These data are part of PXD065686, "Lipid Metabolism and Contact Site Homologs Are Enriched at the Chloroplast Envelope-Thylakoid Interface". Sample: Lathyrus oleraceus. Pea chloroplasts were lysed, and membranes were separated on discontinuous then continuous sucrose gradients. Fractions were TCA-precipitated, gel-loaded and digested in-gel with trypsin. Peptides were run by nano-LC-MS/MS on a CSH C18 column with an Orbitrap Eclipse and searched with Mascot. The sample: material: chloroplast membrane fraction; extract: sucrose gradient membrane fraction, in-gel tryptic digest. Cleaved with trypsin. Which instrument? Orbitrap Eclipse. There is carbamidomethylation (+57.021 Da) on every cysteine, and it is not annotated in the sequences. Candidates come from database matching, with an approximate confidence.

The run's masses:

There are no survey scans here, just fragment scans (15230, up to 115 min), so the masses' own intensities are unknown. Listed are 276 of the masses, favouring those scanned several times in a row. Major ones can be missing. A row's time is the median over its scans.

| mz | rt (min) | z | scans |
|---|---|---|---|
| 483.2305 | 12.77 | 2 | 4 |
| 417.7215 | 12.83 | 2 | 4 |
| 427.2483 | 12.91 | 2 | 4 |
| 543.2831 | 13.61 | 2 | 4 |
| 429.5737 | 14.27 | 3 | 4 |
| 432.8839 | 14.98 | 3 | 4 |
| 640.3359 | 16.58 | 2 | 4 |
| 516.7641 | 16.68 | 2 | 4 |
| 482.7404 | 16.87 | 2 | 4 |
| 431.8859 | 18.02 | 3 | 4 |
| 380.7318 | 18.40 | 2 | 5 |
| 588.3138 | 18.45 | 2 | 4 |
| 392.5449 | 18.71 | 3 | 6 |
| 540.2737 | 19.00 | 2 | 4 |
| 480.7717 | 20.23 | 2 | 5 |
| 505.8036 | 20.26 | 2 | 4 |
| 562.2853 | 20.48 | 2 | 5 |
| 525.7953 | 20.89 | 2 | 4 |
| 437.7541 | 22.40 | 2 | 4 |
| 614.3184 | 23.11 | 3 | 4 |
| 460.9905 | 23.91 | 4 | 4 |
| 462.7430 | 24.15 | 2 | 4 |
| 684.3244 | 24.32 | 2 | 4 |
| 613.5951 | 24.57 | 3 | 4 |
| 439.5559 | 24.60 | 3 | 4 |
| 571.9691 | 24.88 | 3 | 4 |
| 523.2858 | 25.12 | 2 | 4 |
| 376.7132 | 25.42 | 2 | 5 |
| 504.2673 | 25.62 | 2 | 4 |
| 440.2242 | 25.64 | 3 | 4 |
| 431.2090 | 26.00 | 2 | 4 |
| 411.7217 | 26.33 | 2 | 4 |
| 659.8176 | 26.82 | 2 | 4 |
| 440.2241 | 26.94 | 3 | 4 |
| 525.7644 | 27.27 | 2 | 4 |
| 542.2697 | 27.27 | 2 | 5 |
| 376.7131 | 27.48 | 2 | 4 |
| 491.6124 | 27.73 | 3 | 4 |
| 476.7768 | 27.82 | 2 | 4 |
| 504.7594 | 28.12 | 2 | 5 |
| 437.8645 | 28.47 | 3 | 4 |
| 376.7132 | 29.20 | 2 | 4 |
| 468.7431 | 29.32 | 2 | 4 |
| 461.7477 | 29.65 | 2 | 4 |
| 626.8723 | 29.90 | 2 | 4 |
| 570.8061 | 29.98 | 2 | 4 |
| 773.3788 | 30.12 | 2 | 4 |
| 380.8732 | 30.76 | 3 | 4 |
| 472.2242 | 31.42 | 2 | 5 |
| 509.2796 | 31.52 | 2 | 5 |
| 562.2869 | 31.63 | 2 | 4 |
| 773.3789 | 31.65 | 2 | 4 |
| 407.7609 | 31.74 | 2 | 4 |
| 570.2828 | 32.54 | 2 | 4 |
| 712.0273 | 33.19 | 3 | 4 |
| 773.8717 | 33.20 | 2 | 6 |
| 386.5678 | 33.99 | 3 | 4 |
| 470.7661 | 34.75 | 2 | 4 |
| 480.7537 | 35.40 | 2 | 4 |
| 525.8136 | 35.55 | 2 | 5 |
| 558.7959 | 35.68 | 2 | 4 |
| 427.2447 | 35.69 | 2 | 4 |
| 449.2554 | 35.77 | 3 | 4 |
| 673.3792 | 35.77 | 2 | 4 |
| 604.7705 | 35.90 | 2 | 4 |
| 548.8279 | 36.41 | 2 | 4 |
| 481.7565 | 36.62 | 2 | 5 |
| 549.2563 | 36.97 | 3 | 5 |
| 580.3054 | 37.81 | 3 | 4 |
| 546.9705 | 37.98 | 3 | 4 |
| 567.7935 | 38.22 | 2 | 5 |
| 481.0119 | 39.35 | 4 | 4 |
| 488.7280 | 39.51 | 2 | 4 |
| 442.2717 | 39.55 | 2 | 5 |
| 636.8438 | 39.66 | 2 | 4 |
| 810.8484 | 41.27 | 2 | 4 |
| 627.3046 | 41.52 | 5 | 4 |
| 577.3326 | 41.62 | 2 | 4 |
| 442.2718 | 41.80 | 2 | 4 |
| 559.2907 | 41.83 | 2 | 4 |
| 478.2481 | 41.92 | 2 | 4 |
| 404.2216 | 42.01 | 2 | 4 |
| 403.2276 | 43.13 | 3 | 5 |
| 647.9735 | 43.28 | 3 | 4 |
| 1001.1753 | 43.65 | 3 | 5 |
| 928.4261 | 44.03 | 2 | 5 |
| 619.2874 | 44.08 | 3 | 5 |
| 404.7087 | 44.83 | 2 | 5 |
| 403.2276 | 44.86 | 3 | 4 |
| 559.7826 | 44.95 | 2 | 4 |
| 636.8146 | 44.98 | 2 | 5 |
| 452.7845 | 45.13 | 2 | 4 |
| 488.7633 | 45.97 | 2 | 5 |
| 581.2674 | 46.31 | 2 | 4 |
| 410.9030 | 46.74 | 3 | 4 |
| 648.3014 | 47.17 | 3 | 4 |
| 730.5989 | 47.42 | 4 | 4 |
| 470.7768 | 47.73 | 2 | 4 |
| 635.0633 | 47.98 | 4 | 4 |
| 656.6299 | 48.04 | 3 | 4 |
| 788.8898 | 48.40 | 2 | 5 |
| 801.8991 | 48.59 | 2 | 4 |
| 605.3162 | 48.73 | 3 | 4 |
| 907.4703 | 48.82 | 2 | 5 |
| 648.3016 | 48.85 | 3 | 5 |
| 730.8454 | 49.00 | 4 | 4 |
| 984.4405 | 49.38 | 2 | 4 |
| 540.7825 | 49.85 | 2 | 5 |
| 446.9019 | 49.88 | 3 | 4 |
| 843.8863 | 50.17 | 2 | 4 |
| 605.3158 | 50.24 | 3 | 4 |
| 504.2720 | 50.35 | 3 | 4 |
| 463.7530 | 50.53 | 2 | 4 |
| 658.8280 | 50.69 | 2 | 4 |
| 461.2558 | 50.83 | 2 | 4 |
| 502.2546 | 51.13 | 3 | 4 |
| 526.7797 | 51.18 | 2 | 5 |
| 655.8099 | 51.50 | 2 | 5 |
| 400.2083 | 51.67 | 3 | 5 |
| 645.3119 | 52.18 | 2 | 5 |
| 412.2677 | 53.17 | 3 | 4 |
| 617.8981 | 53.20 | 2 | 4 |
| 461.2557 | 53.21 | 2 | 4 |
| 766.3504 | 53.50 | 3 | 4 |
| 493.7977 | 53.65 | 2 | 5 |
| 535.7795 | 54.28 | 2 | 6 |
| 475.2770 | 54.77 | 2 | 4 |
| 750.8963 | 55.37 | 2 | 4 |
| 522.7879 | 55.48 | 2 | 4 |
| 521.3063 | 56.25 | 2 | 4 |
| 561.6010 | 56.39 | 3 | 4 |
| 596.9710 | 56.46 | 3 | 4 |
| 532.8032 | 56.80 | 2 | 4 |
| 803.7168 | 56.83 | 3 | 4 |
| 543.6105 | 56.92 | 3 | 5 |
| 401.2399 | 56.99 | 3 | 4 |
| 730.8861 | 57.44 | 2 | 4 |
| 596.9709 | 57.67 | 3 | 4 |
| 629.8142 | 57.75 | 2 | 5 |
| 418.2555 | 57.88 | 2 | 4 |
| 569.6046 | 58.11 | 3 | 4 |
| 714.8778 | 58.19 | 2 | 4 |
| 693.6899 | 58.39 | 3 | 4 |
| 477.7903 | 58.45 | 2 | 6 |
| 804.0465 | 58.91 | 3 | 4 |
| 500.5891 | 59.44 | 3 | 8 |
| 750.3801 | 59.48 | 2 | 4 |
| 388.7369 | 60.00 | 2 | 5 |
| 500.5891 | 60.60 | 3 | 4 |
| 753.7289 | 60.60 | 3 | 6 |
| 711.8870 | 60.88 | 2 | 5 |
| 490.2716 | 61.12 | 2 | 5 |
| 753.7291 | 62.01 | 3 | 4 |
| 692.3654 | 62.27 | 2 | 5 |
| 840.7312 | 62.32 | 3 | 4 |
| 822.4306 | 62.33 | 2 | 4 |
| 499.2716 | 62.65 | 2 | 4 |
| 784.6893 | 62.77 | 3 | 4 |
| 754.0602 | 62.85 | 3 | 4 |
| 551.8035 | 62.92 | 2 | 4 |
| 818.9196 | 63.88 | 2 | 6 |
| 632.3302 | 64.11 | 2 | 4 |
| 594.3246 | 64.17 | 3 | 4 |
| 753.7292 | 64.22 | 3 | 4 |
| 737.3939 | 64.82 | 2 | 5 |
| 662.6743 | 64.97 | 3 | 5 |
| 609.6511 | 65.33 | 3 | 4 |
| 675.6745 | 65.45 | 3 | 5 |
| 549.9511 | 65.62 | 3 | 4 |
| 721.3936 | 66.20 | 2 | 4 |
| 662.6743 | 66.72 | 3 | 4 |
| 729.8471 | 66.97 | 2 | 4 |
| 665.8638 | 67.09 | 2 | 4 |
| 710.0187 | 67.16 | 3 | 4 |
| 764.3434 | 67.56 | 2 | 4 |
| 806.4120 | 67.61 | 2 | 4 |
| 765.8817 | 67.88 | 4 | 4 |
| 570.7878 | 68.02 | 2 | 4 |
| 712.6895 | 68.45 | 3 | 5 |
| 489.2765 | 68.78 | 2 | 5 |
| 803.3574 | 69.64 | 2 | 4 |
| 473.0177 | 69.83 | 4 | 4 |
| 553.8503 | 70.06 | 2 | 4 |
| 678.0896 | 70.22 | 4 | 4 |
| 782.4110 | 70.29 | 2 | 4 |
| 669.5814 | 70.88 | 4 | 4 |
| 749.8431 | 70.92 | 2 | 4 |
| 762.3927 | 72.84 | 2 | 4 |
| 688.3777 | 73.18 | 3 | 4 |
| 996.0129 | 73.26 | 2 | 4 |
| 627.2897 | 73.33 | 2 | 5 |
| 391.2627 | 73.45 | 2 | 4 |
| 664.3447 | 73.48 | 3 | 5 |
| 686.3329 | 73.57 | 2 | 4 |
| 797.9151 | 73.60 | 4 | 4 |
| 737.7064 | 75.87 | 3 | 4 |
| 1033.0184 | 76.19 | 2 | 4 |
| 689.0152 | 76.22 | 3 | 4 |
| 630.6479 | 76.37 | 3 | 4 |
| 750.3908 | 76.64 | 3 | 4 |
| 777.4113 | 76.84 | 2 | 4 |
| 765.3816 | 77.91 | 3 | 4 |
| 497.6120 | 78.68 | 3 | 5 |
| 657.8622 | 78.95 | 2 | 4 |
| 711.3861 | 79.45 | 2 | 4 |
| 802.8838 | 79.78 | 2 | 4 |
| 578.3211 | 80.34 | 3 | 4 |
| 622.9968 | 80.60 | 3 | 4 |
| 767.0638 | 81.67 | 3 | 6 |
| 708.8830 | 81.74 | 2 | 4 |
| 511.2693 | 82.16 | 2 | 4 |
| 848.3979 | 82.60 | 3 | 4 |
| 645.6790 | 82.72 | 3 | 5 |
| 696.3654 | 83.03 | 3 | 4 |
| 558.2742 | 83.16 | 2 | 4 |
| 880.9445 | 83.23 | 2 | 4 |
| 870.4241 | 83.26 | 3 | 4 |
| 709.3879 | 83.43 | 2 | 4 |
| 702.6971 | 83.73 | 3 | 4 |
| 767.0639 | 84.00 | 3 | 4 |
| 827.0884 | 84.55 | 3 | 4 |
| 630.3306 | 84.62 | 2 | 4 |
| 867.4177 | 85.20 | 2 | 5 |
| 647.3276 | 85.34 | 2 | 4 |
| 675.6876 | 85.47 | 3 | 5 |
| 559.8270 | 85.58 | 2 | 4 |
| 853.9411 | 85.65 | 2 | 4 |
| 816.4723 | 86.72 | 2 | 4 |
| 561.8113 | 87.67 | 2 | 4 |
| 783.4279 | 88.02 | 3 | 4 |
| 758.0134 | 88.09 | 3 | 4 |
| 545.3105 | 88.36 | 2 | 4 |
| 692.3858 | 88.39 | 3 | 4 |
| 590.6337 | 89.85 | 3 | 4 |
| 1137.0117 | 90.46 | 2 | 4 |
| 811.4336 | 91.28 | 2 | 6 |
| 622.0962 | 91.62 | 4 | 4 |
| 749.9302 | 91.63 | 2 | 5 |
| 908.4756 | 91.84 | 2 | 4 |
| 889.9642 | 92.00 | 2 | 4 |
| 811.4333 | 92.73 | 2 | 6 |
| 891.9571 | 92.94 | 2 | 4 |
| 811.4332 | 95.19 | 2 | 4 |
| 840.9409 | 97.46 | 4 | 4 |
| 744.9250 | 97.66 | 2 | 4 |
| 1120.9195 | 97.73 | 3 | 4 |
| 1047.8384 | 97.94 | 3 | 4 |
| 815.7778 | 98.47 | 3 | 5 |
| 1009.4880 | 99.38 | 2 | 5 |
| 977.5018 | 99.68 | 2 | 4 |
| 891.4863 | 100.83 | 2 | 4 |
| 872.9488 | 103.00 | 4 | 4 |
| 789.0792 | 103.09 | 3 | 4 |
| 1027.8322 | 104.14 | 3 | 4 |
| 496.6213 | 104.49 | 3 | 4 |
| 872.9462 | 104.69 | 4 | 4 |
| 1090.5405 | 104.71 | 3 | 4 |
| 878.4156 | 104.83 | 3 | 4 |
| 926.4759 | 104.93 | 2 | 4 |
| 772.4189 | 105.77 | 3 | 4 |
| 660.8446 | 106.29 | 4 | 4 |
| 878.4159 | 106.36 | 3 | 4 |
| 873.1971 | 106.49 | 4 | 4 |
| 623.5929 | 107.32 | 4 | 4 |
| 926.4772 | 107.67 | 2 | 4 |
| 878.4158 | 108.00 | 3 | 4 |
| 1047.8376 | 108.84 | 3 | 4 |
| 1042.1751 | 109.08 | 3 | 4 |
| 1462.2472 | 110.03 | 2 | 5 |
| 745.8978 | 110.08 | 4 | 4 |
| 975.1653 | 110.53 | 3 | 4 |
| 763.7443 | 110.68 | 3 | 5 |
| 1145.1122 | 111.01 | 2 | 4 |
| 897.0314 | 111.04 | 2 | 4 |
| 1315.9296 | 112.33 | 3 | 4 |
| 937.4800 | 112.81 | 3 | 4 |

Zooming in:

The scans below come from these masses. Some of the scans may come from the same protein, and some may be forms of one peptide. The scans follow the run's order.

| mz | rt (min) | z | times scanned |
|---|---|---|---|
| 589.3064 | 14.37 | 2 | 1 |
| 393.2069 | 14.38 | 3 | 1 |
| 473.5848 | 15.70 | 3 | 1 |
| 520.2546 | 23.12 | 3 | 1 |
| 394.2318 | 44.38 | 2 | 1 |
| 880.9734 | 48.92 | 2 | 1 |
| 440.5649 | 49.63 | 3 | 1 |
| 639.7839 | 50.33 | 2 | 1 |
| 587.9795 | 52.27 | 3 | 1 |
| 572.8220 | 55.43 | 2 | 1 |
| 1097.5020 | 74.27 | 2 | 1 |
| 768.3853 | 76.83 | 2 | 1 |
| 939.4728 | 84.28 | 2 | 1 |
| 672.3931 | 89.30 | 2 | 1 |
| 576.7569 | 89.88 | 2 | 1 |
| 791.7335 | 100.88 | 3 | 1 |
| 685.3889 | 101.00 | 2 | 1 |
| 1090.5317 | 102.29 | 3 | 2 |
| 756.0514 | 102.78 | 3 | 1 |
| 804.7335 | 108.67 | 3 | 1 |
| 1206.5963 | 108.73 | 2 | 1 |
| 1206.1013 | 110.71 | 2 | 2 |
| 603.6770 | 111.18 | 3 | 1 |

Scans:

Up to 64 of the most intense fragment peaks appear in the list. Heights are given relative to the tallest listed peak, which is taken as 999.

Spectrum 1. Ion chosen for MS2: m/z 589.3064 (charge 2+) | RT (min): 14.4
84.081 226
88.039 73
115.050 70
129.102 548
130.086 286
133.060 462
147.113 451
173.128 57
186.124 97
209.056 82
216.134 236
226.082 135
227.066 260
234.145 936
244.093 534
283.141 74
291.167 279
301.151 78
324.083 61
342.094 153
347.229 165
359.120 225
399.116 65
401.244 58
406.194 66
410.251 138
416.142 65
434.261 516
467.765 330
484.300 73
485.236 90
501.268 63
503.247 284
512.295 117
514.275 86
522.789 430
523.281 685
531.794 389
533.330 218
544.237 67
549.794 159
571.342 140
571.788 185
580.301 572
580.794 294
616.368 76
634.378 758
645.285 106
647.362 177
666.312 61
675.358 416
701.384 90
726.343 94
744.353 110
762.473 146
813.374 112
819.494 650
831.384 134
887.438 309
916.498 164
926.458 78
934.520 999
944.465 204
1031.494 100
Putative IDs:
1) DQDGKTVSLSK (99%)
Protein: Peroxiredoxin Q, chloroplastic (KIW84_040684, A0A9D5AKE0)
Peaks accounted for:
mz,ion
84.081,imm. K-NH3
88.039,a1
129.102,y1-H2O
130.086,y1-NH3
147.113,y1
186.124,internal GK
216.134,y2-H2O
226.082,b2-H2O
227.066,b2-NH3
234.145,y2
244.093,b2
301.151,internal DGK
342.094,b3-NH3
347.229,y3
359.120,b3
399.116,b4-NH3
401.244,y8-H2O(2+)
410.251,y8(2+)
416.142,b4
434.261,y4
467.765,y9(2+)
522.789,y10-H2O(2+)
523.281,y10-NH3(2+)
531.794,y10(2+)
533.330,y5
544.237,b5
580.301,p-H2O(2+)
580.794,p-NH3(2+)
616.368,y6-H2O
634.378,y6
645.285,b6
726.343,b7-H2O
744.353,b7
762.473,y7
813.374,b8-H2O
819.494,y8
831.384,b8
926.458,b9-H2O
934.520,y9
944.465,b9
1031.494,b10
Probable second peptide in the scan: GRGQIYPDGSK, charge 2, m/z 589.30; its peaks: y3 291.167, y4 406.194, y5 503.247, b5 512.295, y6 666.312, b6 675.358, b8 887.438

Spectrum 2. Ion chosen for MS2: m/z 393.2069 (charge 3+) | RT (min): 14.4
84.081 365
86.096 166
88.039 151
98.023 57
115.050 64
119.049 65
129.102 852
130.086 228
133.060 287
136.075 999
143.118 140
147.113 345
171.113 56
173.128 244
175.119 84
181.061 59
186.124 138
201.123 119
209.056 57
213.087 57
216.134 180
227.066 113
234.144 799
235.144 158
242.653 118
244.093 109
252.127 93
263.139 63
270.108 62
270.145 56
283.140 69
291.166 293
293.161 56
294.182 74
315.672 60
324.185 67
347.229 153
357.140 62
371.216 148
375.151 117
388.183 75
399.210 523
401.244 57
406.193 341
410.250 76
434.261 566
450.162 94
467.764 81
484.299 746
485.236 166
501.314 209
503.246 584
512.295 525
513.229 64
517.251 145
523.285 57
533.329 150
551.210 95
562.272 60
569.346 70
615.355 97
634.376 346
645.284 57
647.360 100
Same neutral mass as scan 1, at another charge and at about the same time. The peaks in common include that scan's y1, y2, y3, y4, y5, y6, y8(2+) and y9(2+).
Putative IDs:
1) DQDGKTVSLSK (99%)
Protein: Peroxiredoxin Q, chloroplastic (KIW84_040684, A0A9D5AKE0)
Peaks accounted for:
mz,ion
84.081,imm. K-NH3
86.096,imm. L/I
88.039,a1
129.102,y1-H2O
130.086,y1-NH3
147.113,y1
216.134,y2-H2O
227.066,b2-NH3
234.144,y2
244.093,b2
347.229,y3
401.244,y8-H2O(2+)
410.250,y8(2+)
434.261,y4
467.764,y9(2+)
523.285,y10-NH3(2+)
533.329,y5
634.376,y6
645.284,b6
Probable second peptide in the scan: GRGQIYPDGSK, charge 3, m/z 393.20; its peaks: y3 291.166, b4 399.210, y4 406.193, y5 503.246, b5 512.295

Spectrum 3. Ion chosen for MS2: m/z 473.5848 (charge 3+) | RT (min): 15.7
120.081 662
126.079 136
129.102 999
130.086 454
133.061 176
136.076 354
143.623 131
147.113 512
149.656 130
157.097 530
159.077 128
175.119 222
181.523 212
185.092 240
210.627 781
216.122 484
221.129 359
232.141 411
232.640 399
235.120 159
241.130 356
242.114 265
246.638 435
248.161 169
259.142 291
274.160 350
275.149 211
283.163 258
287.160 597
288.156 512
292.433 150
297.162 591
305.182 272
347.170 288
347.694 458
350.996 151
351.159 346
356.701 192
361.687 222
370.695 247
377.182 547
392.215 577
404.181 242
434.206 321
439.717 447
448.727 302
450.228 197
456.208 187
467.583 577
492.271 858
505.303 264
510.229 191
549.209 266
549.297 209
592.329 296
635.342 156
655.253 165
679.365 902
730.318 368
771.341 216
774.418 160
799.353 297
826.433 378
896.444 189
Putative IDs:
1) TRPHTFSSISGTK (99%)
Protein: Prohibitin (KIW84_056413, A0A9D4X0K8)
Peaks accounted for:
mz,ion
120.081,imm. F
129.102,y1-H2O
130.086,y1-NH3
147.113,y1
241.130,b2-NH3
246.638,b4(2+)
248.161,y2
288.156,y3-NH3
297.162,b5(2+)
305.182,y3
361.687,b6-H2O(2+)
370.695,b6(2+)
392.215,y4
448.727,b8-H2O(2+)
467.583,p-H2O(3+)
492.271,b4
505.303,y5
592.329,y6
679.365,y7
826.433,y8
896.444,b8-H2O

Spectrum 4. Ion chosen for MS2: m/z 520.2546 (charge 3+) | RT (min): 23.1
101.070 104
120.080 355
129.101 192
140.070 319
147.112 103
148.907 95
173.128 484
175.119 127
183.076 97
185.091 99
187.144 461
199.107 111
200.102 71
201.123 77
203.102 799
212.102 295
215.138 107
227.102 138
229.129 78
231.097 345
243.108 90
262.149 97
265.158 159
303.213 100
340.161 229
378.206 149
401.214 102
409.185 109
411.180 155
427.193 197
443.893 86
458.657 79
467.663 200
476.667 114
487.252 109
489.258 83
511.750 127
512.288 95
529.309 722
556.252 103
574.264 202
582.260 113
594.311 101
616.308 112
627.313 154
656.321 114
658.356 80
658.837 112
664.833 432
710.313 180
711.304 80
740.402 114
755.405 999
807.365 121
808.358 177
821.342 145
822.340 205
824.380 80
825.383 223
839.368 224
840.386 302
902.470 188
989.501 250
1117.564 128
Putative IDs: no reliable match

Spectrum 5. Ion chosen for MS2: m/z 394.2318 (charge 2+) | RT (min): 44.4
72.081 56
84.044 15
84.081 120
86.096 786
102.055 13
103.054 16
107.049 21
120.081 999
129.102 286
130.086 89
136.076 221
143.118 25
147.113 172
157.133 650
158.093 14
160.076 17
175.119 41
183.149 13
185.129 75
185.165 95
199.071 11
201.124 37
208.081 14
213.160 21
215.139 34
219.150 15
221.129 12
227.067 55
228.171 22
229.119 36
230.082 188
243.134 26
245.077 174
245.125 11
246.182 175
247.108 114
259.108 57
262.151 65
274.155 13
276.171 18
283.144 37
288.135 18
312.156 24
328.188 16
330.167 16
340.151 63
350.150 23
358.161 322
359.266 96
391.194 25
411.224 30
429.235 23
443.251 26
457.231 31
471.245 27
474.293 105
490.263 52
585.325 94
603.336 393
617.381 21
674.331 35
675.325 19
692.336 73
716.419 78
Putative IDs:
1) ALEDLVK (50%)
2) AIEDIVK (45%)
The I/L forms fit the peaks equally well.
Protein: Ribosomal protein/NADH dehydrogenase domain-containing protein (KIW84_014423, A0A9D5BNB3)
Peaks accounted for (top candidate):
mz,ion
72.081,imm. V
84.044,imm. E-H2O
84.081,imm. K-NH3
86.096,imm. L/I
102.055,imm. E
129.102,y1-H2O
130.086,y1-NH3
147.113,y1
157.133,a2
185.129,b2
185.165,internal LV-CO
201.124,internal DL-CO
213.160,internal LV
215.139,internal LE-CO
227.067,internal ED-H2O
228.171,y2-H2O
229.119,internal DL
243.134,internal LE
245.077,internal ED
246.182,y2
328.188,internal DLV
340.151,internal LED-H2O
358.161,internal LED
359.266,y3
457.231,internal EDLV
471.245,internal LEDL
474.293,y4
585.325,y5-H2O
603.336,y5
716.419,y6

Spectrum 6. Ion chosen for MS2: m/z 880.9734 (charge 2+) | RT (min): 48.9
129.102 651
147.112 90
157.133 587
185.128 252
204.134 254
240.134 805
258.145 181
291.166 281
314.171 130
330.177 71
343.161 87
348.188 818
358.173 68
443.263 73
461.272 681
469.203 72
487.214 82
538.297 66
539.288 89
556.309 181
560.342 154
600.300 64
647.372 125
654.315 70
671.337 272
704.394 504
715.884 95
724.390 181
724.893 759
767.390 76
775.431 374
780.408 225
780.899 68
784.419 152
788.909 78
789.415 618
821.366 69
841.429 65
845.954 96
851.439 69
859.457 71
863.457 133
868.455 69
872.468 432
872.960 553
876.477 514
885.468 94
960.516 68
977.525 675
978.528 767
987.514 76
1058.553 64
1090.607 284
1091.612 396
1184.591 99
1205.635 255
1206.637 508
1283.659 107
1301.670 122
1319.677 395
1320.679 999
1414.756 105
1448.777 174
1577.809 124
Putative IDs:
1) AIEKNDLTTAGSVLGSGK (99%)
Protein: Maintenance of Photosystem II under High light 2 C-terminal domain-containing protein (KIW84_041312, A0A9D4X9L1)
Peaks accounted for:
mz,ion
129.102,y1-H2O
147.112,y1
157.133,a2
185.128,b2
204.134,y2
240.134,internal EK-H2O
258.145,internal EK
291.166,y3
314.171,b3
330.177,y4-H2O
343.161,internal NDL
348.188,y4
358.173,internal KND
443.263,y5-H2O
461.272,y5
487.214,internal EKND
538.297,b5-H2O
539.288,b5-NH3
556.309,b5
560.342,y6
647.372,y7
654.315,b6-NH3
671.337,b6
704.394,y8
715.884,y15-NH3(2+)
724.390,y15(2+)
767.390,b7-NH3
775.431,y9
784.419,b7
788.909,y16(2+)
859.457,y10-NH3
876.477,y10
885.468,b8
977.525,y11
978.528,y11 iso1
1090.607,y12
1205.635,y13
1301.670,y14-H2O
1319.677,y14

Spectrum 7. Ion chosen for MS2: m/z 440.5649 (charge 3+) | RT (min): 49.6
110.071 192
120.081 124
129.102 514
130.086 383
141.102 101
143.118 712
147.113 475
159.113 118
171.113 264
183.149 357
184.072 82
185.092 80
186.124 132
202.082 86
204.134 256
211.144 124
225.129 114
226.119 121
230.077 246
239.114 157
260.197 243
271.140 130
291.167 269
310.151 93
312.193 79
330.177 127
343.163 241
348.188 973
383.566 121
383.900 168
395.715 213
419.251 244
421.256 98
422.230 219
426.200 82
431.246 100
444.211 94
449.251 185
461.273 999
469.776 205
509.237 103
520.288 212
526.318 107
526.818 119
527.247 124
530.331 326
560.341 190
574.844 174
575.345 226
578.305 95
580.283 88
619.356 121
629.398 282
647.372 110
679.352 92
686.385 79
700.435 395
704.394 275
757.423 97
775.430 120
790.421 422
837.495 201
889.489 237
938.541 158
Against scan 6, this peptide measures about 441.26 Da lighter. The peaks in common include scan 6's y2, y3, y4, y5, y6, y7, y8 and y9. Shifted by that mass: scan 6's b6 to 230.077 (b2 here), b7 to 343.163 (b3 here), b8 to 444.211 (b4 here).
Putative IDs:
1) NDLTTAGSVLGSGK (99%)
Protein: Maintenance of Photosystem II under High light 2 C-terminal domain-containing protein (KIW84_041312, A0A9D4X9L1)
Peaks accounted for:
mz,ion
129.102,y1-H2O
130.086,y1-NH3
147.113,y1
186.124,y2-H2O
202.082,a2
204.134,y2
230.077,b2
291.167,y3
330.177,y4-H2O
343.163,b3
348.188,y4
426.200,b4-H2O
444.211,b4
461.273,y5
527.247,b5-H2O
560.341,y6
647.372,y7
686.385,y8-H2O
704.394,y8
757.423,y9-H2O
775.430,y9
Probable second peptide in the scan: VAPLTHAVGNVLK, charge 3, m/z 440.27; its peaks: b2 171.113, y2 260.197, y5 530.331, b6 619.356, y6 629.398, y7 700.435, y8 837.495, y9 938.541

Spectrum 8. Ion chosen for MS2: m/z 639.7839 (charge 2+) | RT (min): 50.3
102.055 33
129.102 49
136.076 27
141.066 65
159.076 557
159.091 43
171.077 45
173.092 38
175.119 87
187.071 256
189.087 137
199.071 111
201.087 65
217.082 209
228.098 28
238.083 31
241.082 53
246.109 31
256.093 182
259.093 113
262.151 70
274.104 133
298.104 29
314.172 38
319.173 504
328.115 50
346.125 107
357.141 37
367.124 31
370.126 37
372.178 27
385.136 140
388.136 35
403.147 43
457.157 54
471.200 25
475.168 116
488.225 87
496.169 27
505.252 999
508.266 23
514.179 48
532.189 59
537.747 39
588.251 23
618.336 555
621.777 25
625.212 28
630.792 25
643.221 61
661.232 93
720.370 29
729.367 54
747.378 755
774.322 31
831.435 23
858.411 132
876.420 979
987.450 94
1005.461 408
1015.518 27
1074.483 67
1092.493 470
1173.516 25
Putative IDs:
1) DASEEEIWGSR (99%)
Protein: Tyrosine/serine/threonine protein phosphatase (KIW84_041507, A0A9D4XCS0)
Peaks accounted for:
mz,ion
102.055,imm. E
159.076,a2
159.091,imm. W
175.119,y1
187.071,b2
189.087,internal SE-CO
199.071,internal SE-H2O
217.082,internal SE
241.082,internal EE-H2O
246.109,a3
256.093,b3-H2O
259.093,internal EE
262.151,y2
274.104,b3
319.173,y3
328.115,internal SEE-H2O
346.125,internal SEE
370.126,internal EEE-H2O
372.178,internal EEI
385.136,b4-H2O
388.136,internal EEE
403.147,b4
475.168,internal SEEE
488.225,y4-NH3
505.252,y4
514.179,b5-H2O
532.189,b5
537.747,y9-H2O(2+)
618.336,y5
643.221,b6-H2O
661.232,b6
729.367,y6-H2O
747.378,y6
774.322,b7
858.411,y7-H2O
876.420,y7
987.450,y8-H2O
1005.461,y8
1074.483,y9-H2O
1092.493,y9

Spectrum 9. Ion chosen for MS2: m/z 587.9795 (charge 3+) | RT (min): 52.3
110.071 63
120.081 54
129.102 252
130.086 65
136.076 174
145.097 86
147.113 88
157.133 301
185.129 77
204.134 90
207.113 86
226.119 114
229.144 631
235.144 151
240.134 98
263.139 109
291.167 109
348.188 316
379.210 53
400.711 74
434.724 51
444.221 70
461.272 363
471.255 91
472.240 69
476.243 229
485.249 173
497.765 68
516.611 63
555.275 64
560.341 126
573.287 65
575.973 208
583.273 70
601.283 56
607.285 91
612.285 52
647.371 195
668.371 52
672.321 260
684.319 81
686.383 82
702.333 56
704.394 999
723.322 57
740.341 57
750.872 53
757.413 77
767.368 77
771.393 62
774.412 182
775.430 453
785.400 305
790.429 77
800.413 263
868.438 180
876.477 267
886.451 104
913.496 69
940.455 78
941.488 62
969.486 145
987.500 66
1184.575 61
Against scan 6, the neutral mass is about 0.98 Da heavier. The peaks in common include scan 6's y3, y4, y5, y6, y7, y8, y9 and y10. Shifted by that mass: that scan's b6 to 672.321, b7 to 785.400, b8 to 886.451.
Putative IDs:
1) AIEKN[+0.9840]DLTTAGSVLGSGK (95%)
Protein: Maintenance of Photosystem II under High light 2 C-terminal domain-containing protein (KIW84_041312, A0A9D4X9L1)
Peaks accounted for:
mz,ion
129.102,y1-H2O
130.086,y1-NH3
147.113,y1
157.133,a2
185.129,b2
204.134,y2
291.167,y3
348.188,y4
379.210,y9-H2O(2+)
434.724,b8-H2O(2+)
461.272,y5
472.240,internal KN[+0.9840]DL
485.249,b9-H2O(2+)
560.341,y6
647.371,y7
672.321,b6
686.383,y8-H2O
704.394,y8
757.413,y9-H2O
771.393,b16-NH3(2+)
775.430,y9
785.400,b7
868.438,b8-H2O
876.477,y10
886.451,b8
969.486,b9-H2O
987.500,b9
1184.575,b12-H2O

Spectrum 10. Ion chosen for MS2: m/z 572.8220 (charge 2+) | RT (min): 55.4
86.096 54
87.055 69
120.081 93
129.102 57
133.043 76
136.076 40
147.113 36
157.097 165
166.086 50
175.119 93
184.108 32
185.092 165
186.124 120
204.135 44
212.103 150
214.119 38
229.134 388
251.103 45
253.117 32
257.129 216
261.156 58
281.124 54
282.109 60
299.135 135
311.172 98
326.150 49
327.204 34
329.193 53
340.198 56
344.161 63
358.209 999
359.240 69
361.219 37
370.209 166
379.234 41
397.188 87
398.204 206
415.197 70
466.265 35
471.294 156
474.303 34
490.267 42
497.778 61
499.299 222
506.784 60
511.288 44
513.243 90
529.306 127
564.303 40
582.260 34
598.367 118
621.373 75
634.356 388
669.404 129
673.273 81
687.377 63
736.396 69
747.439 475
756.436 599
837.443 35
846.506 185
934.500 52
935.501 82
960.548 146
Putative IDs:
1) SPNVIYLPGGK (99%)
Protein: a variant or close relative of Prohibitin (KIW84_056413, A0A9D4X0K8)
Peaks accounted for:
mz,ion
86.096,imm. L/I
87.055,imm. N
129.102,y1-H2O
136.076,imm. Y
147.113,y1
157.097,a2
184.108,internal PN-CO
185.092,b2
186.124,y2-H2O
204.135,y2
212.103,internal PN
214.119,internal NV
261.156,y3
281.124,b3-H2O
282.109,b3-NH3
299.135,b3
311.172,internal PNV
327.204,internal NVI
340.198,y4-H2O
358.209,y4
370.209,a4
398.204,b4
471.294,y5
490.267,internal NVIY
511.288,b5
529.306,y10(2+)
634.356,y6
747.439,y7
846.506,y8
960.548,y9

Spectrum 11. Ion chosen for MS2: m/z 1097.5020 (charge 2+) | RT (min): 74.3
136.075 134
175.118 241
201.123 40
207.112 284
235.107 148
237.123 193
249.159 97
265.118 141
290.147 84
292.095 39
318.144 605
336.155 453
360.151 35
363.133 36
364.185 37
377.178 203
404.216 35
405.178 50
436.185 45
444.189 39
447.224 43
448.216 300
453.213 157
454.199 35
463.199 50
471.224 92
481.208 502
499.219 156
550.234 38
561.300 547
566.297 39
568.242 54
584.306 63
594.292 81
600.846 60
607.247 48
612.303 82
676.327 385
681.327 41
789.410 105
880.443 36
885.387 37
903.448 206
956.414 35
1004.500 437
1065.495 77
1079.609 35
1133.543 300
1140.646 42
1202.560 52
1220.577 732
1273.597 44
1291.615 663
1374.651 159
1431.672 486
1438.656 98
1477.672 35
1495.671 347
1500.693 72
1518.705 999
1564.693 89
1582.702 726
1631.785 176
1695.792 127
Putative IDs:
1) SFTYISGM[+15.9949]ASETNIDLASDR (99%)
Protein: Uncharacterized protein (KIW84_050541, A0A9D4WK44)
Peaks accounted for:
mz,ion
136.075,imm. Y
175.118,y1
201.123,internal IS
207.112,a2
235.107,b2
237.123,internal TY-CO
265.118,internal TY
290.147,y2
292.095,internal SGM[+15.9949]
318.144,b3-H2O
336.155,b3
360.151,y3-NH3
363.133,internal SGM[+15.9949]A
364.185,internal YIS
377.178,y3
405.178,internal ISGM[+15.9949]
448.216,y4
471.224,a4
481.208,b4-H2O
499.219,b4
561.300,y5
584.306,a5
594.292,b5-H2O
612.303,b5
676.327,y6
681.327,b6-H2O
789.410,y7
885.387,b8-H2O
903.448,y8
956.414,b9-H2O
1004.500,y9
1133.543,y10
1202.560,y11-H2O
1220.577,y11
1273.597,y12-H2O
1291.615,y12
1374.651,y13-CH4SO
1431.672,y14-CH4SO
1438.656,y13
1477.672,y14-H2O
1495.671,y14
1518.705,y15-CH4SO
1564.693,y15-H2O
1582.702,y15
1631.785,y16-CH4SO
1695.792,y16

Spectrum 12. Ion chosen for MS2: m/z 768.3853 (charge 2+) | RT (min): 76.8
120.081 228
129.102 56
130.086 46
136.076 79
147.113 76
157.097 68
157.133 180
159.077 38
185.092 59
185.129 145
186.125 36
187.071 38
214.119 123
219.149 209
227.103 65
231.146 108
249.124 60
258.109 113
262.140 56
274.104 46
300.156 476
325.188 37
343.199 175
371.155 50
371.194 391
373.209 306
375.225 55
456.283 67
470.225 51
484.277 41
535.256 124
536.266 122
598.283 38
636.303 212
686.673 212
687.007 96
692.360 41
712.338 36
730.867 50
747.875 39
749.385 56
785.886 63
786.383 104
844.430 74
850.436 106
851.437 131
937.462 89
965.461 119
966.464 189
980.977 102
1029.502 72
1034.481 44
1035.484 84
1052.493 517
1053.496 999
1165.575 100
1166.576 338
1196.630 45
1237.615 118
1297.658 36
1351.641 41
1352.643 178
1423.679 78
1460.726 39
Putative IDs:
1) IADAISDTITCLDK (99%)
Protein: Uncharacterized protein (KIW84_050541, A0A9D4WK44)
Peaks accounted for:
mz,ion
129.102,y1-H2O
130.086,y1-NH3
147.113,y1
157.133,a2
185.129,b2
258.109,internal ADA
262.140,y2
300.156,b3
343.199,a4
371.194,b4
375.225,y3
456.283,a5
484.277,b5
535.256,y4
636.303,y5
749.385,y6
850.436,y7
965.461,y8
1034.481,y9-H2O
1052.493,y9
1165.575,y10
1351.641,y12

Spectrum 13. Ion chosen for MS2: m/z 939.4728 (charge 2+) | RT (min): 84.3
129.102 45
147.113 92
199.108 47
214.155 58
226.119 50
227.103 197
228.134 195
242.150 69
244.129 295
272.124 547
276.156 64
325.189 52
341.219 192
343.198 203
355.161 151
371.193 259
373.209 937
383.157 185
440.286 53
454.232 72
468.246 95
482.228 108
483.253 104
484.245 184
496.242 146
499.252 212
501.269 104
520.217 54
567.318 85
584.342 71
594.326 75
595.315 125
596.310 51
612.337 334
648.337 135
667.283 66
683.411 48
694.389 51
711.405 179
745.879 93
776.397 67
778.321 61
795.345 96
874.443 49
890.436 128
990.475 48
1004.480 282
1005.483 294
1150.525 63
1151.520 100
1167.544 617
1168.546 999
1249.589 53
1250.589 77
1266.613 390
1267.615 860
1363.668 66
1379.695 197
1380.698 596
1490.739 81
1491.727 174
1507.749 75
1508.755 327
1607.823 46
Putative IDs:
1) N[+0.9840]GVVQLVYNNQFQPEK (95%)
Protein: Peroxiredoxin Q, chloroplastic (KIW84_040684, A0A9D5AKE0)
Peaks accounted for:
mz,ion
129.102,y1-H2O
147.113,y1
199.108,internal PE-CO
214.155,internal QL-CO
226.119,internal QP
227.103,internal PE
228.134,internal VQ
242.150,internal QL
244.129,a3
272.124,b3
276.156,y2
341.219,internal VQL
343.198,a4
355.161,internal QPE
371.193,b4
373.209,y3
440.286,internal VVQL
482.228,b5-NH3
483.253,y4-H2O
484.245,y4-NH3
499.252,b5
501.269,y4
520.217,internal YNNQ
584.342,a6
594.326,b6-H2O
595.315,b6-NH3
612.337,b6
648.337,y5
683.411,a7
711.405,b7
776.397,y6
890.436,y7
1004.480,y8
1005.483,y8 iso1
1150.525,y9-NH3
1167.544,y9
1249.589,y10-NH3
1250.589,y10-NH3 iso1
1266.613,y10
1379.695,y11
1490.739,y12-NH3
1507.749,y12

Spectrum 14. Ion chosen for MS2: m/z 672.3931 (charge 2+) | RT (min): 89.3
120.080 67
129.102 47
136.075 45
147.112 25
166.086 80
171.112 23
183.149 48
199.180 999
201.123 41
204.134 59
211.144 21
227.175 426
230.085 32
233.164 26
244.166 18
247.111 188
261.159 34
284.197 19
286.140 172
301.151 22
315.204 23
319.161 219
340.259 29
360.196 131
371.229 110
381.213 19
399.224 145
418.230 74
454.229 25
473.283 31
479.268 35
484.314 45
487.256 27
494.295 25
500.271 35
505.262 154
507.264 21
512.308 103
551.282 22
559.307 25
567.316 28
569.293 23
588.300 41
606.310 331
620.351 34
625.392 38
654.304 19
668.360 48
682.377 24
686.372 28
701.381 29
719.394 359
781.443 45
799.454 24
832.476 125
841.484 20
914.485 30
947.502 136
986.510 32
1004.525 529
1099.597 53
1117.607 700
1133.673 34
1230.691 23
Putative IDs: no reliable match

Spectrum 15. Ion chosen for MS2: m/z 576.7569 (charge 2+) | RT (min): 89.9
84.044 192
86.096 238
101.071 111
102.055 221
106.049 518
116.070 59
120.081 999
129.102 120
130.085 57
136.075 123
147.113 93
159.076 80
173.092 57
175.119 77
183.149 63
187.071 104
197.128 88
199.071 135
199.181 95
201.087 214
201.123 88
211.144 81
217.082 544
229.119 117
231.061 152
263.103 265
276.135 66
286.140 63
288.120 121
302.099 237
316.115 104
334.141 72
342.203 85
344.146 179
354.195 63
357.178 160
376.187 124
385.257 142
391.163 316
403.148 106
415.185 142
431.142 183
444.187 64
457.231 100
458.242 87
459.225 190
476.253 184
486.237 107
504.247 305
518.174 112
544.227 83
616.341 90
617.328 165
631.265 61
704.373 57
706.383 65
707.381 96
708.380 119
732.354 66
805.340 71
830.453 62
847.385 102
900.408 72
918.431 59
Putative IDs:
1) GAFDLLDDAES (99%)
Protein: Protein Iojap, chloroplastic (KIW84_010179, A0A9D4YJ62)
Peaks accounted for:
mz,ion
84.044,imm. E-H2O
86.096,imm. L/I
101.071,a2
102.055,imm. E
106.049,y1
120.081,imm. F
159.076,internal DA-CO
173.092,internal AE-CO
187.071,internal DA
201.087,internal AE
201.123,internal DL-CO
217.082,y2-H2O
229.119,internal DL
231.061,internal DD
263.103,internal FD
276.135,b3
288.120,y3-H2O
302.099,internal DDA
316.115,internal DAE
334.141,internal AFD
342.203,internal DLL
344.146,internal LDD
376.187,internal FDL
391.163,b4
403.148,y4-H2O
415.185,internal LDDA
431.142,internal DDAE
457.231,internal DLLD
476.253,a5
486.237,b5-H2O
504.247,b5
518.174,y5-H2O
617.328,b6
631.265,y6-H2O
732.354,b7
847.385,b8
900.408,b9-H2O
918.431,b9

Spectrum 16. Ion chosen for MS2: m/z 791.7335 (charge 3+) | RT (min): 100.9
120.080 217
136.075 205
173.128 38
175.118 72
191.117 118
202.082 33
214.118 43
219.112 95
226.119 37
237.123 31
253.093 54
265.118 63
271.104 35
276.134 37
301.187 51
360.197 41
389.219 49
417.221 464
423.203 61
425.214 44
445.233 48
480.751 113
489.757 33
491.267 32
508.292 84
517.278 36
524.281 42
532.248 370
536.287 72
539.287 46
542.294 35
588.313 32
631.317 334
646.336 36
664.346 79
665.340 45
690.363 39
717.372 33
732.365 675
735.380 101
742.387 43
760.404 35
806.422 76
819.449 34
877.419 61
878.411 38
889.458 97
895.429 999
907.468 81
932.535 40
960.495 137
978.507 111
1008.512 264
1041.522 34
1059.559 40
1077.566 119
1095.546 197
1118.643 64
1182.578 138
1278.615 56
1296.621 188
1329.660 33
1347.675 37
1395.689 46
Putative IDs:
1) FAFGLGAAATAVNSSLYTVDGGQR (99%)
Protein: Prohibitin (KIW84_056413, A0A9D4X0K8)
Peaks accounted for:
mz,ion
120.080,imm. F
136.075,imm. Y
175.118,y1
191.117,a2
202.082,internal NS
214.118,internal VN
219.112,b2
237.123,internal YT-CO
265.118,internal YT
276.134,internal AFG
360.197,y3
389.219,internal AFGL
417.221,y4
423.203,b4
508.292,a5
532.248,y5
536.287,b5
631.317,y6
646.336,b7-H2O
664.346,b7
717.372,b8-H2O
732.365,y7
735.380,b8
806.422,b9
877.419,y8-H2O
889.458,b10-H2O
895.429,y8
907.468,b10
960.495,b11-H2O
978.507,b11
1008.512,y9
1059.559,b12-H2O
1077.566,b12
1095.546,y10
1182.578,y11
1278.615,y12-H2O
1296.621,y12
1347.675,b15-H2O
1395.689,y13

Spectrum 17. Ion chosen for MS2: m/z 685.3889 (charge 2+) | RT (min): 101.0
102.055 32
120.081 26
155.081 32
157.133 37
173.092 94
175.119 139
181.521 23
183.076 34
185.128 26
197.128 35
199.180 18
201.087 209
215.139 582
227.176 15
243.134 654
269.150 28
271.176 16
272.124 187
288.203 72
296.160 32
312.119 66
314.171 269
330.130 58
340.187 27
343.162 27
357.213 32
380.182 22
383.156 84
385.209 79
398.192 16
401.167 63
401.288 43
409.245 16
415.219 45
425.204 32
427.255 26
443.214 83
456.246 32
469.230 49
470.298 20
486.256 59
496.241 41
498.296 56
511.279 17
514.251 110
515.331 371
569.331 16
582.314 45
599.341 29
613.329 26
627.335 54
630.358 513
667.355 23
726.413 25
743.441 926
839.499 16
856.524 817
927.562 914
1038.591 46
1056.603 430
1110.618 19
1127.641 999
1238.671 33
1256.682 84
Putative IDs:
1) LEAEALLDNLIR (99%)
Protein: Uncharacterized protein (KIW84_050541, A0A9D4WK44)
Peaks accounted for:
mz,ion
102.055,imm. E
157.133,internal AL-CO
173.092,internal EA-CO
175.119,y1
183.076,internal EA-H2O
185.128,internal AL
199.180,internal LL-CO
201.087,internal EA
215.139,a2
227.176,internal LL
243.134,b2
271.176,y2-NH3
272.124,internal AEA
288.203,y2
296.160,b3-H2O
312.119,internal EAE-H2O
314.171,b3
330.130,internal EAE
343.162,internal LDN
385.209,internal AEAL
401.167,internal EAEA
401.288,y3
415.219,a4
425.204,b4-H2O
427.255,internal EALL
443.214,b4
456.246,internal LLDN
486.256,a5
496.241,b5-H2O
514.251,b5
515.331,y4
599.341,a6
613.329,y5-NH3
627.335,b6
630.358,y5
726.413,y6-NH3
743.441,y6
839.499,y7-NH3
856.524,y7
927.562,y8
1038.591,y9-H2O
1056.603,y9
1110.618,y10-NH3
1127.641,y10
1238.671,y11-H2O
1256.682,y11

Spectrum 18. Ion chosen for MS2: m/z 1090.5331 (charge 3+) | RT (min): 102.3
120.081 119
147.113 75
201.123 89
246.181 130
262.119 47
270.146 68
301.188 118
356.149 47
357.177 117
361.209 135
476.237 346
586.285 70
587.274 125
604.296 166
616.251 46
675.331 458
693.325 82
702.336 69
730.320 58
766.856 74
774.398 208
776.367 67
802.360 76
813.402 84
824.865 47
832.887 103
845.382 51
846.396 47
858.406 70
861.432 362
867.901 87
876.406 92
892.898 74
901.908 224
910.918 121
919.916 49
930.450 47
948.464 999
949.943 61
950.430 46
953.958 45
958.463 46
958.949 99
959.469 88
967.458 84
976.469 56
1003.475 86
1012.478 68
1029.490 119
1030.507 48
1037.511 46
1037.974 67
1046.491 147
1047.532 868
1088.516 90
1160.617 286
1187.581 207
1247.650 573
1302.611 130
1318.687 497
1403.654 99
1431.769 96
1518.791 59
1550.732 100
Putative IDs:
1) LSSSPEEKTEVDTFNSSLASLVSSVAQN[+0.9840]DVK (99%)
Protein: Maintenance of Photosystem II under High light 2 C-terminal domain-containing protein (KIW84_041312, A0A9D4X9L1)
Peaks accounted for:
mz,ion
120.081,imm. F
147.113,y1
201.123,b2
246.181,y2
262.119,internal FN
270.146,b3-H2O
357.177,b4-H2O
361.209,y3
476.237,y4
586.285,y5-H2O
587.274,y5-NH3
604.296,y5
675.331,y6
693.325,b13-H2O(2+)
702.336,b13(2+)
730.320,b7
766.856,b14-H2O(2+)
774.398,y7
832.887,b15(2+)
861.432,y8
867.901,b16-NH3(2+)
876.406,b16(2+)
910.918,b17-H2O(2+)
919.916,b17(2+)
930.450,y9-H2O
948.464,y9
959.469,b9
967.458,b18-H2O(2+)
976.469,b18(2+)
1003.475,b19-NH3(2+)
1030.507,y10-NH3
1046.491,b20-H2O(2+)
1047.532,y10
1088.516,b10
1160.617,y11
1187.581,b11
1247.650,y12
1302.611,b12
1318.687,y13
1403.654,b13
1431.769,y14
1518.791,y15
1550.732,b14

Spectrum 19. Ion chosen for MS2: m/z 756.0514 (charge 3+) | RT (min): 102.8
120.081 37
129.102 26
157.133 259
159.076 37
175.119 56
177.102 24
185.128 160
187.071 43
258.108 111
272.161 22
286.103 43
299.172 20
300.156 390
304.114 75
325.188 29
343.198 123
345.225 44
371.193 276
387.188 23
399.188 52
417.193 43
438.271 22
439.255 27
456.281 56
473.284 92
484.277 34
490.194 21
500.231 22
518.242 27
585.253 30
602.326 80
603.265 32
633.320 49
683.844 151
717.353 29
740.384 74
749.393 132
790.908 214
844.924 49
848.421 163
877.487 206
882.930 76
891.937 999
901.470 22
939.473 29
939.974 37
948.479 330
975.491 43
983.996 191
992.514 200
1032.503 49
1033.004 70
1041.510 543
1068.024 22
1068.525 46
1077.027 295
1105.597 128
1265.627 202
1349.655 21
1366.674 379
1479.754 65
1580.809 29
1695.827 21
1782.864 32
Against scan 12, the neutral mass is about 730.38 Da heavier. Shared peaks include scan 12's b2, b3, b4 and b5. Moved by the same mass: scan 12's y1 to 877.487 (y7 here), y2 to 992.514 (y8 here), y3 to 1105.597 (y9 here), y4 to 1265.627 (y10 here), y5 to 1366.674 (y11 here).
Putative IDs:
1) IADAISDTITCLDKFEQGIR (99%)
Protein: Uncharacterized protein (KIW84_050541, A0A9D4WK44)
Peaks accounted for:
mz,ion
120.081,imm. F
157.133,a2
159.076,internal AD-CO
175.119,y1
185.128,b2
187.071,internal AD
258.108,internal EQ
272.161,a3
286.103,internal SDT-H2O
299.172,internal QGI
300.156,b3
304.114,internal SDT
343.198,a4
345.225,y3
371.193,b4
387.188,internal DAIS
456.281,a5
473.284,y4
484.277,b5
490.194,internal TCLD
602.326,y5
633.320,y10(2+)
683.844,y11(2+)
740.384,y12(2+)
749.393,y6
790.908,y13(2+)
848.421,y14(2+)
877.487,y7
882.930,y15-H2O(2+)
891.937,y15(2+)
939.473,y16-H2O(2+)
939.974,y16-NH3(2+)
948.479,y16(2+)
975.491,y8-NH3
983.996,y17(2+)
992.514,y8
1032.503,y18-H2O(2+)
1033.004,y18-NH3(2+)
1041.510,y18(2+)
1068.024,y19-H2O(2+)
1068.525,y19-NH3(2+)
1077.027,y19(2+)
1105.597,y9
1265.627,y10
1349.655,y11-NH3
1366.674,y11
1479.754,y12
1580.809,y13
1695.827,y14
1782.864,y15

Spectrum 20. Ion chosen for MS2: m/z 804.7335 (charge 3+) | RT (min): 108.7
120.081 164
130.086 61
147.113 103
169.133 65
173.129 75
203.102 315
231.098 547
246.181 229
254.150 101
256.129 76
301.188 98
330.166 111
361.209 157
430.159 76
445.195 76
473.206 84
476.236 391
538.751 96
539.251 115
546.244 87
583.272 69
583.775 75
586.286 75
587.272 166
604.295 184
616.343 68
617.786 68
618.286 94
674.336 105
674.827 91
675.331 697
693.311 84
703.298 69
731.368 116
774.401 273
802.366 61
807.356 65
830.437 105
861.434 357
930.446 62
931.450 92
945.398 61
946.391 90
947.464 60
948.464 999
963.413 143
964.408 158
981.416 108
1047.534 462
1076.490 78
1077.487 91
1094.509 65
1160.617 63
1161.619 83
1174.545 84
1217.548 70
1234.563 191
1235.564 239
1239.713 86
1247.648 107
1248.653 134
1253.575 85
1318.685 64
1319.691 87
Against scan 18, this peptide measures about 857.40 Da lighter. Recurring here: that scan's y6, y7, y8, y9, y10, y11, y12 and y13. Shifted by that mass: scan 18's b13 to 546.244 (b5 here).
Putative IDs:
1) TEVDTFNSSLASLVSSVAQN[+0.9840]DVK (99%)
Protein: Maintenance of Photosystem II under High light 2 C-terminal domain-containing protein (KIW84_041312, A0A9D4X9L1)
Peaks accounted for:
mz,ion
120.081,imm. F
130.086,y1-NH3
147.113,y1
203.102,a2
231.098,b2
246.181,y2
330.166,b3
361.209,y3
430.159,internal AQN[+0.9840]D
445.195,b4
476.236,y4
546.244,b5
586.286,y5-H2O
587.272,y5-NH3
604.295,y5
675.331,y6
693.311,b6
774.401,y7
807.356,b7
861.434,y8
930.446,y9-H2O
948.464,y9
963.413,b9-H2O
964.408,b9-H2O iso1
981.416,b9
1047.534,y10
1076.490,b10-H2O
1077.487,b10-NH3
1094.509,b10
1160.617,y11
1161.619,y11 iso1
1234.563,b12-H2O
1235.564,b12-H2O iso1
1247.648,y12
1248.653,y12 iso1
1318.685,y13
1319.691,y13 iso1

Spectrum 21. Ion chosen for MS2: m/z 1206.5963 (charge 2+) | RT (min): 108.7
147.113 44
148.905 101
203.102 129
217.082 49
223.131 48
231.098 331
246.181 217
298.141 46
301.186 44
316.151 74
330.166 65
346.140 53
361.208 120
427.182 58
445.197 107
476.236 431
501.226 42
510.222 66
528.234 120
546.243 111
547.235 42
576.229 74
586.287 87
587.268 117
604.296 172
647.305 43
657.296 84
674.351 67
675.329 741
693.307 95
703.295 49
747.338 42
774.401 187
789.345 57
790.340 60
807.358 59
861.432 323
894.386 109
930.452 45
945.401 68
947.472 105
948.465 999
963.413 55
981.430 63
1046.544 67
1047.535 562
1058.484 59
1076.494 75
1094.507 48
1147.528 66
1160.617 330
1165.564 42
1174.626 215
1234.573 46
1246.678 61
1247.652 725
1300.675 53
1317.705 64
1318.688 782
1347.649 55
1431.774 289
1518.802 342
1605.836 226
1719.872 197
The same neutral mass as scan 20, at another charge and at about the same time. Recurring here: scan 20's y6, y7, y8, y9, y10, y11, y12 and y13.
Putative IDs:
1) TEVDTFNSSLASLVSSVAQN[+0.9840]DVK (98%)
Protein: Maintenance of Photosystem II under High light 2 C-terminal domain-containing protein (KIW84_041312, A0A9D4X9L1)
Peaks accounted for:
mz,ion
147.113,y1
203.102,a2
217.082,internal DT
231.098,b2
246.181,y2
298.141,internal VDT-H2O
316.151,internal VDT
330.166,b3
361.208,y3
427.182,b4-H2O
445.197,b4
476.236,y4
528.234,b5-H2O
546.243,b5
586.287,y5-H2O
587.268,y5-NH3
604.296,y5
675.329,y6
693.307,b6
774.401,y7
789.345,b7-H2O
807.358,b7
861.432,y8
894.386,b8
930.452,y9-H2O
948.465,y9
963.413,b9-H2O
1047.535,y10
1076.494,b10-H2O
1094.507,b10
1147.528,b11-H2O
1160.617,y11
1247.652,y12
1300.675,y13-H2O
1318.688,y13
1347.649,b13-H2O
1431.774,y14
1518.802,y15
1605.836,y16
1719.872,y17

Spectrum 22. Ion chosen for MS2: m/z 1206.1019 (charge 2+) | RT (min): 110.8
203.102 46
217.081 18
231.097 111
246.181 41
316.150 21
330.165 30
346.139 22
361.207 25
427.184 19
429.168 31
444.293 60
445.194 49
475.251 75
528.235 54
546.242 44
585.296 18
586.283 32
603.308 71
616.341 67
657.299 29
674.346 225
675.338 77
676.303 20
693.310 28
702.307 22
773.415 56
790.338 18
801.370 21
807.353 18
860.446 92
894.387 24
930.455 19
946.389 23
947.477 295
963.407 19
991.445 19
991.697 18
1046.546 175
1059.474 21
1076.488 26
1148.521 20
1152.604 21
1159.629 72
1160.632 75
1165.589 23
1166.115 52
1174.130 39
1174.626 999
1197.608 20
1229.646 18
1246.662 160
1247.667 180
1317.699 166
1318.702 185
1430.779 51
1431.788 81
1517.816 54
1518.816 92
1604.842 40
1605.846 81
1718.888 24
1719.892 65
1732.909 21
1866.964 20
Compared with scan 21, this peptide measures about 0.99 Da lighter. Recurring here: scan 21's b3, b4, b5, b6, b7, b8, y2 and y3. Moved by the same mass: scan 21's y4 to 475.251, y5 to 603.308, y6 to 674.346, y7 to 773.415, y8 to 860.446.
Putative IDs:
1) TEVDTFNSSLASLVSSVAQNDVK (99%)
Protein: Maintenance of Photosystem II under High light 2 C-terminal domain-containing protein (KIW84_041312, A0A9D4X9L1)
Peaks accounted for:
mz,ion
203.102,a2
217.081,internal DT
231.097,b2
246.181,y2
316.150,internal VDT
330.165,b3
361.207,y3
427.184,b4-H2O
445.194,b4
475.251,y4
546.242,b5
585.296,y5-H2O
586.283,y5-NH3
603.308,y5
674.346,y6
693.310,b6
773.415,y7
807.353,b7
860.446,y8
894.387,b8
930.455,y9-NH3
947.477,y9
963.407,b9-H2O
1046.546,y10
1076.488,b10-H2O
1159.629,y11
1160.632,y11 iso1
1229.646,y12-NH3
1246.662,y12
1247.667,y12 iso1
1317.699,y13
1318.702,y13 iso1
1430.779,y14
1431.788,y14 iso1
1517.816,y15
1518.816,y15 iso1
1604.842,y16
1718.888,y17

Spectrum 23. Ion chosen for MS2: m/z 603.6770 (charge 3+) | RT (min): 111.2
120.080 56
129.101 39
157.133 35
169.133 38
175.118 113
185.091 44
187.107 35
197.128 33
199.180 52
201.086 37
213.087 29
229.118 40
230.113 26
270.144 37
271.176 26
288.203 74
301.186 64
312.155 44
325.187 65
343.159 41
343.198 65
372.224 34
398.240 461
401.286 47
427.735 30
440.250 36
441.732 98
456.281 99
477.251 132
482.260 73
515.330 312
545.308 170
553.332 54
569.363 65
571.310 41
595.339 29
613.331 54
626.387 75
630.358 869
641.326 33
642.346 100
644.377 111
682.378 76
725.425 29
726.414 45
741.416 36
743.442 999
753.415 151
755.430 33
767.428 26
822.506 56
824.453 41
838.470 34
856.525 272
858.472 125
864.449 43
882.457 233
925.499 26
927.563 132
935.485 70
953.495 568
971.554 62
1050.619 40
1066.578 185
Relative to scan 17, the neutral mass is about 439.25 Da heavier. Shared peaks include that scan's y1, y2, y3, y4, y5, y6, y7 and y8. Moved by the same mass: that scan's b2 to 682.378 (b6 here), b3 to 753.415 (b7 here), b4 to 882.457 (b8 here), b5 to 953.495 (b9 here), b6 to 1066.578 (b10 here).
Putative IDs:
1) DPVKLEAEALLDNLIR (99%)
Protein: Uncharacterized protein (KIW84_050541, A0A9D4WK44)
Peaks accounted for:
mz,ion
169.133,internal PV-CO
175.118,y1
185.091,a2
197.128,internal PV
201.086,internal EA
213.087,b2
229.118,internal LD
271.176,y2-NH3
288.203,y2
312.155,b3
343.159,internal LDN
372.224,y6(2+)
401.286,y3
440.250,b4
441.732,b8(2+)
477.251,b9(2+)
515.330,y4
553.332,b5
613.331,y5-NH3
630.358,y5
682.378,b6
725.425,y6-H2O
726.414,y6-NH3
743.442,y6
753.415,b7
856.525,y7
864.449,b8-H2O
882.457,b8
925.499,a9
927.563,y8
935.485,b9-H2O
953.495,b9
1066.578,b10

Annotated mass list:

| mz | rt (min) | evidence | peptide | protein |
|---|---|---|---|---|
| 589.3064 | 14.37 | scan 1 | DQDGKTVSLSK | Peroxiredoxin Q, chloroplastic (A0A9D5AKE0) |
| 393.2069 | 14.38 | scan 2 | DQDGKTVSLSK | Peroxiredoxin Q, chloroplastic (A0A9D5AKE0) |
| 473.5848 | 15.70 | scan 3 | TRPHTFSSISGTK | Prohibitin (A0A9D4X0K8) |
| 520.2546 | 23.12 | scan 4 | no label | - |
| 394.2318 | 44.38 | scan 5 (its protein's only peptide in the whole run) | ALEDLVK (I or L uncertain) | Ribosomal protein/NADH dehydrogenase domain-containing protein (A0A9D5BNB3) (rests on one peptide) |
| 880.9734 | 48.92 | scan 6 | AIEKNDLTTAGSVLGSGK | Maintenance of Photosystem II under High light 2 C-terminal domain-containing protein (A0A9D4X9L1) |
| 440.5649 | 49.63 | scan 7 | NDLTTAGSVLGSGK | Maintenance of Photosystem II under High light 2 C-terminal domain-containing protein (A0A9D4X9L1) |
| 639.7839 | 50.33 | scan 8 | DASEEEIWGSR | Tyrosine/serine/threonine protein phosphatase (A0A9D4XCS0) |
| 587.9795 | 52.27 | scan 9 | AIEKN[+0.9840]DLTTAGSVLGSGK | Maintenance of Photosystem II under High light 2 C-terminal domain-containing protein (A0A9D4X9L1) |
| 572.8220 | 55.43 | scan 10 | SPNVIYLPGGK | a variant or close relative of Prohibitin (A0A9D4X0K8) |
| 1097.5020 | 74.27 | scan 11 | SFTYISGM[+15.9949]ASETNIDLASDR | Uncharacterized protein (A0A9D4WK44) |
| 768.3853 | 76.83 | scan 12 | IADAISDTITCLDK | Uncharacterized protein (A0A9D4WK44) |
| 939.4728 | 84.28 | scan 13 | N[+0.9840]GVVQLVYNNQFQPEK | Peroxiredoxin Q, chloroplastic (A0A9D5AKE0) |
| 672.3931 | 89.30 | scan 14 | no label | - |
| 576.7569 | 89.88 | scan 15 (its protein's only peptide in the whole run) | GAFDLLDDAES | Protein Iojap, chloroplastic (A0A9D4YJ62) (rests on one peptide) |
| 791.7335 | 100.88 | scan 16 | FAFGLGAAATAVNSSLYTVDGGQR | Prohibitin (A0A9D4X0K8) |
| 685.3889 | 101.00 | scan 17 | LEAEALLDNLIR | Uncharacterized protein (A0A9D4WK44) |
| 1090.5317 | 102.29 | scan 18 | LSSSPEEKTEVDTFNSSLASLVSSVAQN[+0.9840]DVK | Maintenance of Photosystem II under High light 2 C-terminal domain-containing protein (A0A9D4X9L1) |
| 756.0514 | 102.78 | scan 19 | IADAISDTITCLDKFEQGIR | Uncharacterized protein (A0A9D4WK44) |
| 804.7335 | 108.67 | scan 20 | TEVDTFNSSLASLVSSVAQN[+0.9840]DVK | Maintenance of Photosystem II under High light 2 C-terminal domain-containing protein (A0A9D4X9L1) |
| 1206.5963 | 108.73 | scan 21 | TEVDTFNSSLASLVSSVAQN[+0.9840]DVK | Maintenance of Photosystem II under High light 2 C-terminal domain-containing protein (A0A9D4X9L1) |
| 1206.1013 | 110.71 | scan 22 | TEVDTFNSSLASLVSSVAQNDVK | Maintenance of Photosystem II under High light 2 C-terminal domain-containing protein (A0A9D4X9L1) |
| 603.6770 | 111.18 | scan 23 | DPVKLEAEALLDNLIR | Uncharacterized protein (A0A9D4WK44) |

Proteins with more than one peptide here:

- Scans 1, 2 and 13: 2 peptides of Peroxiredoxin Q, chloroplastic (KIW84_040684, A0A9D5AKE0). These scans cover residues 89-99 and 196-211 of its 223 residues.
- Scans 3, 10 and 16: 3 peptides of Prohibitin (KIW84_056413, A0A9D4X0K8) or of its close relatives.
- Scans 6, 7, 9, 18, 20, 21 and 22: 4 peptides of Maintenance of Photosystem II under High light 2 C-terminal domain-containing protein (KIW84_041312, A0A9D4X9L1). These scans cover residues 123-140 and 156-186 of its 215 residues.
- Scans 11, 12, 17, 19 and 23: 5 peptides of Uncharacterized protein (KIW84_050541, A0A9D4WK44). These scans cover residues 160-195 and 198-217 of its 222 residues.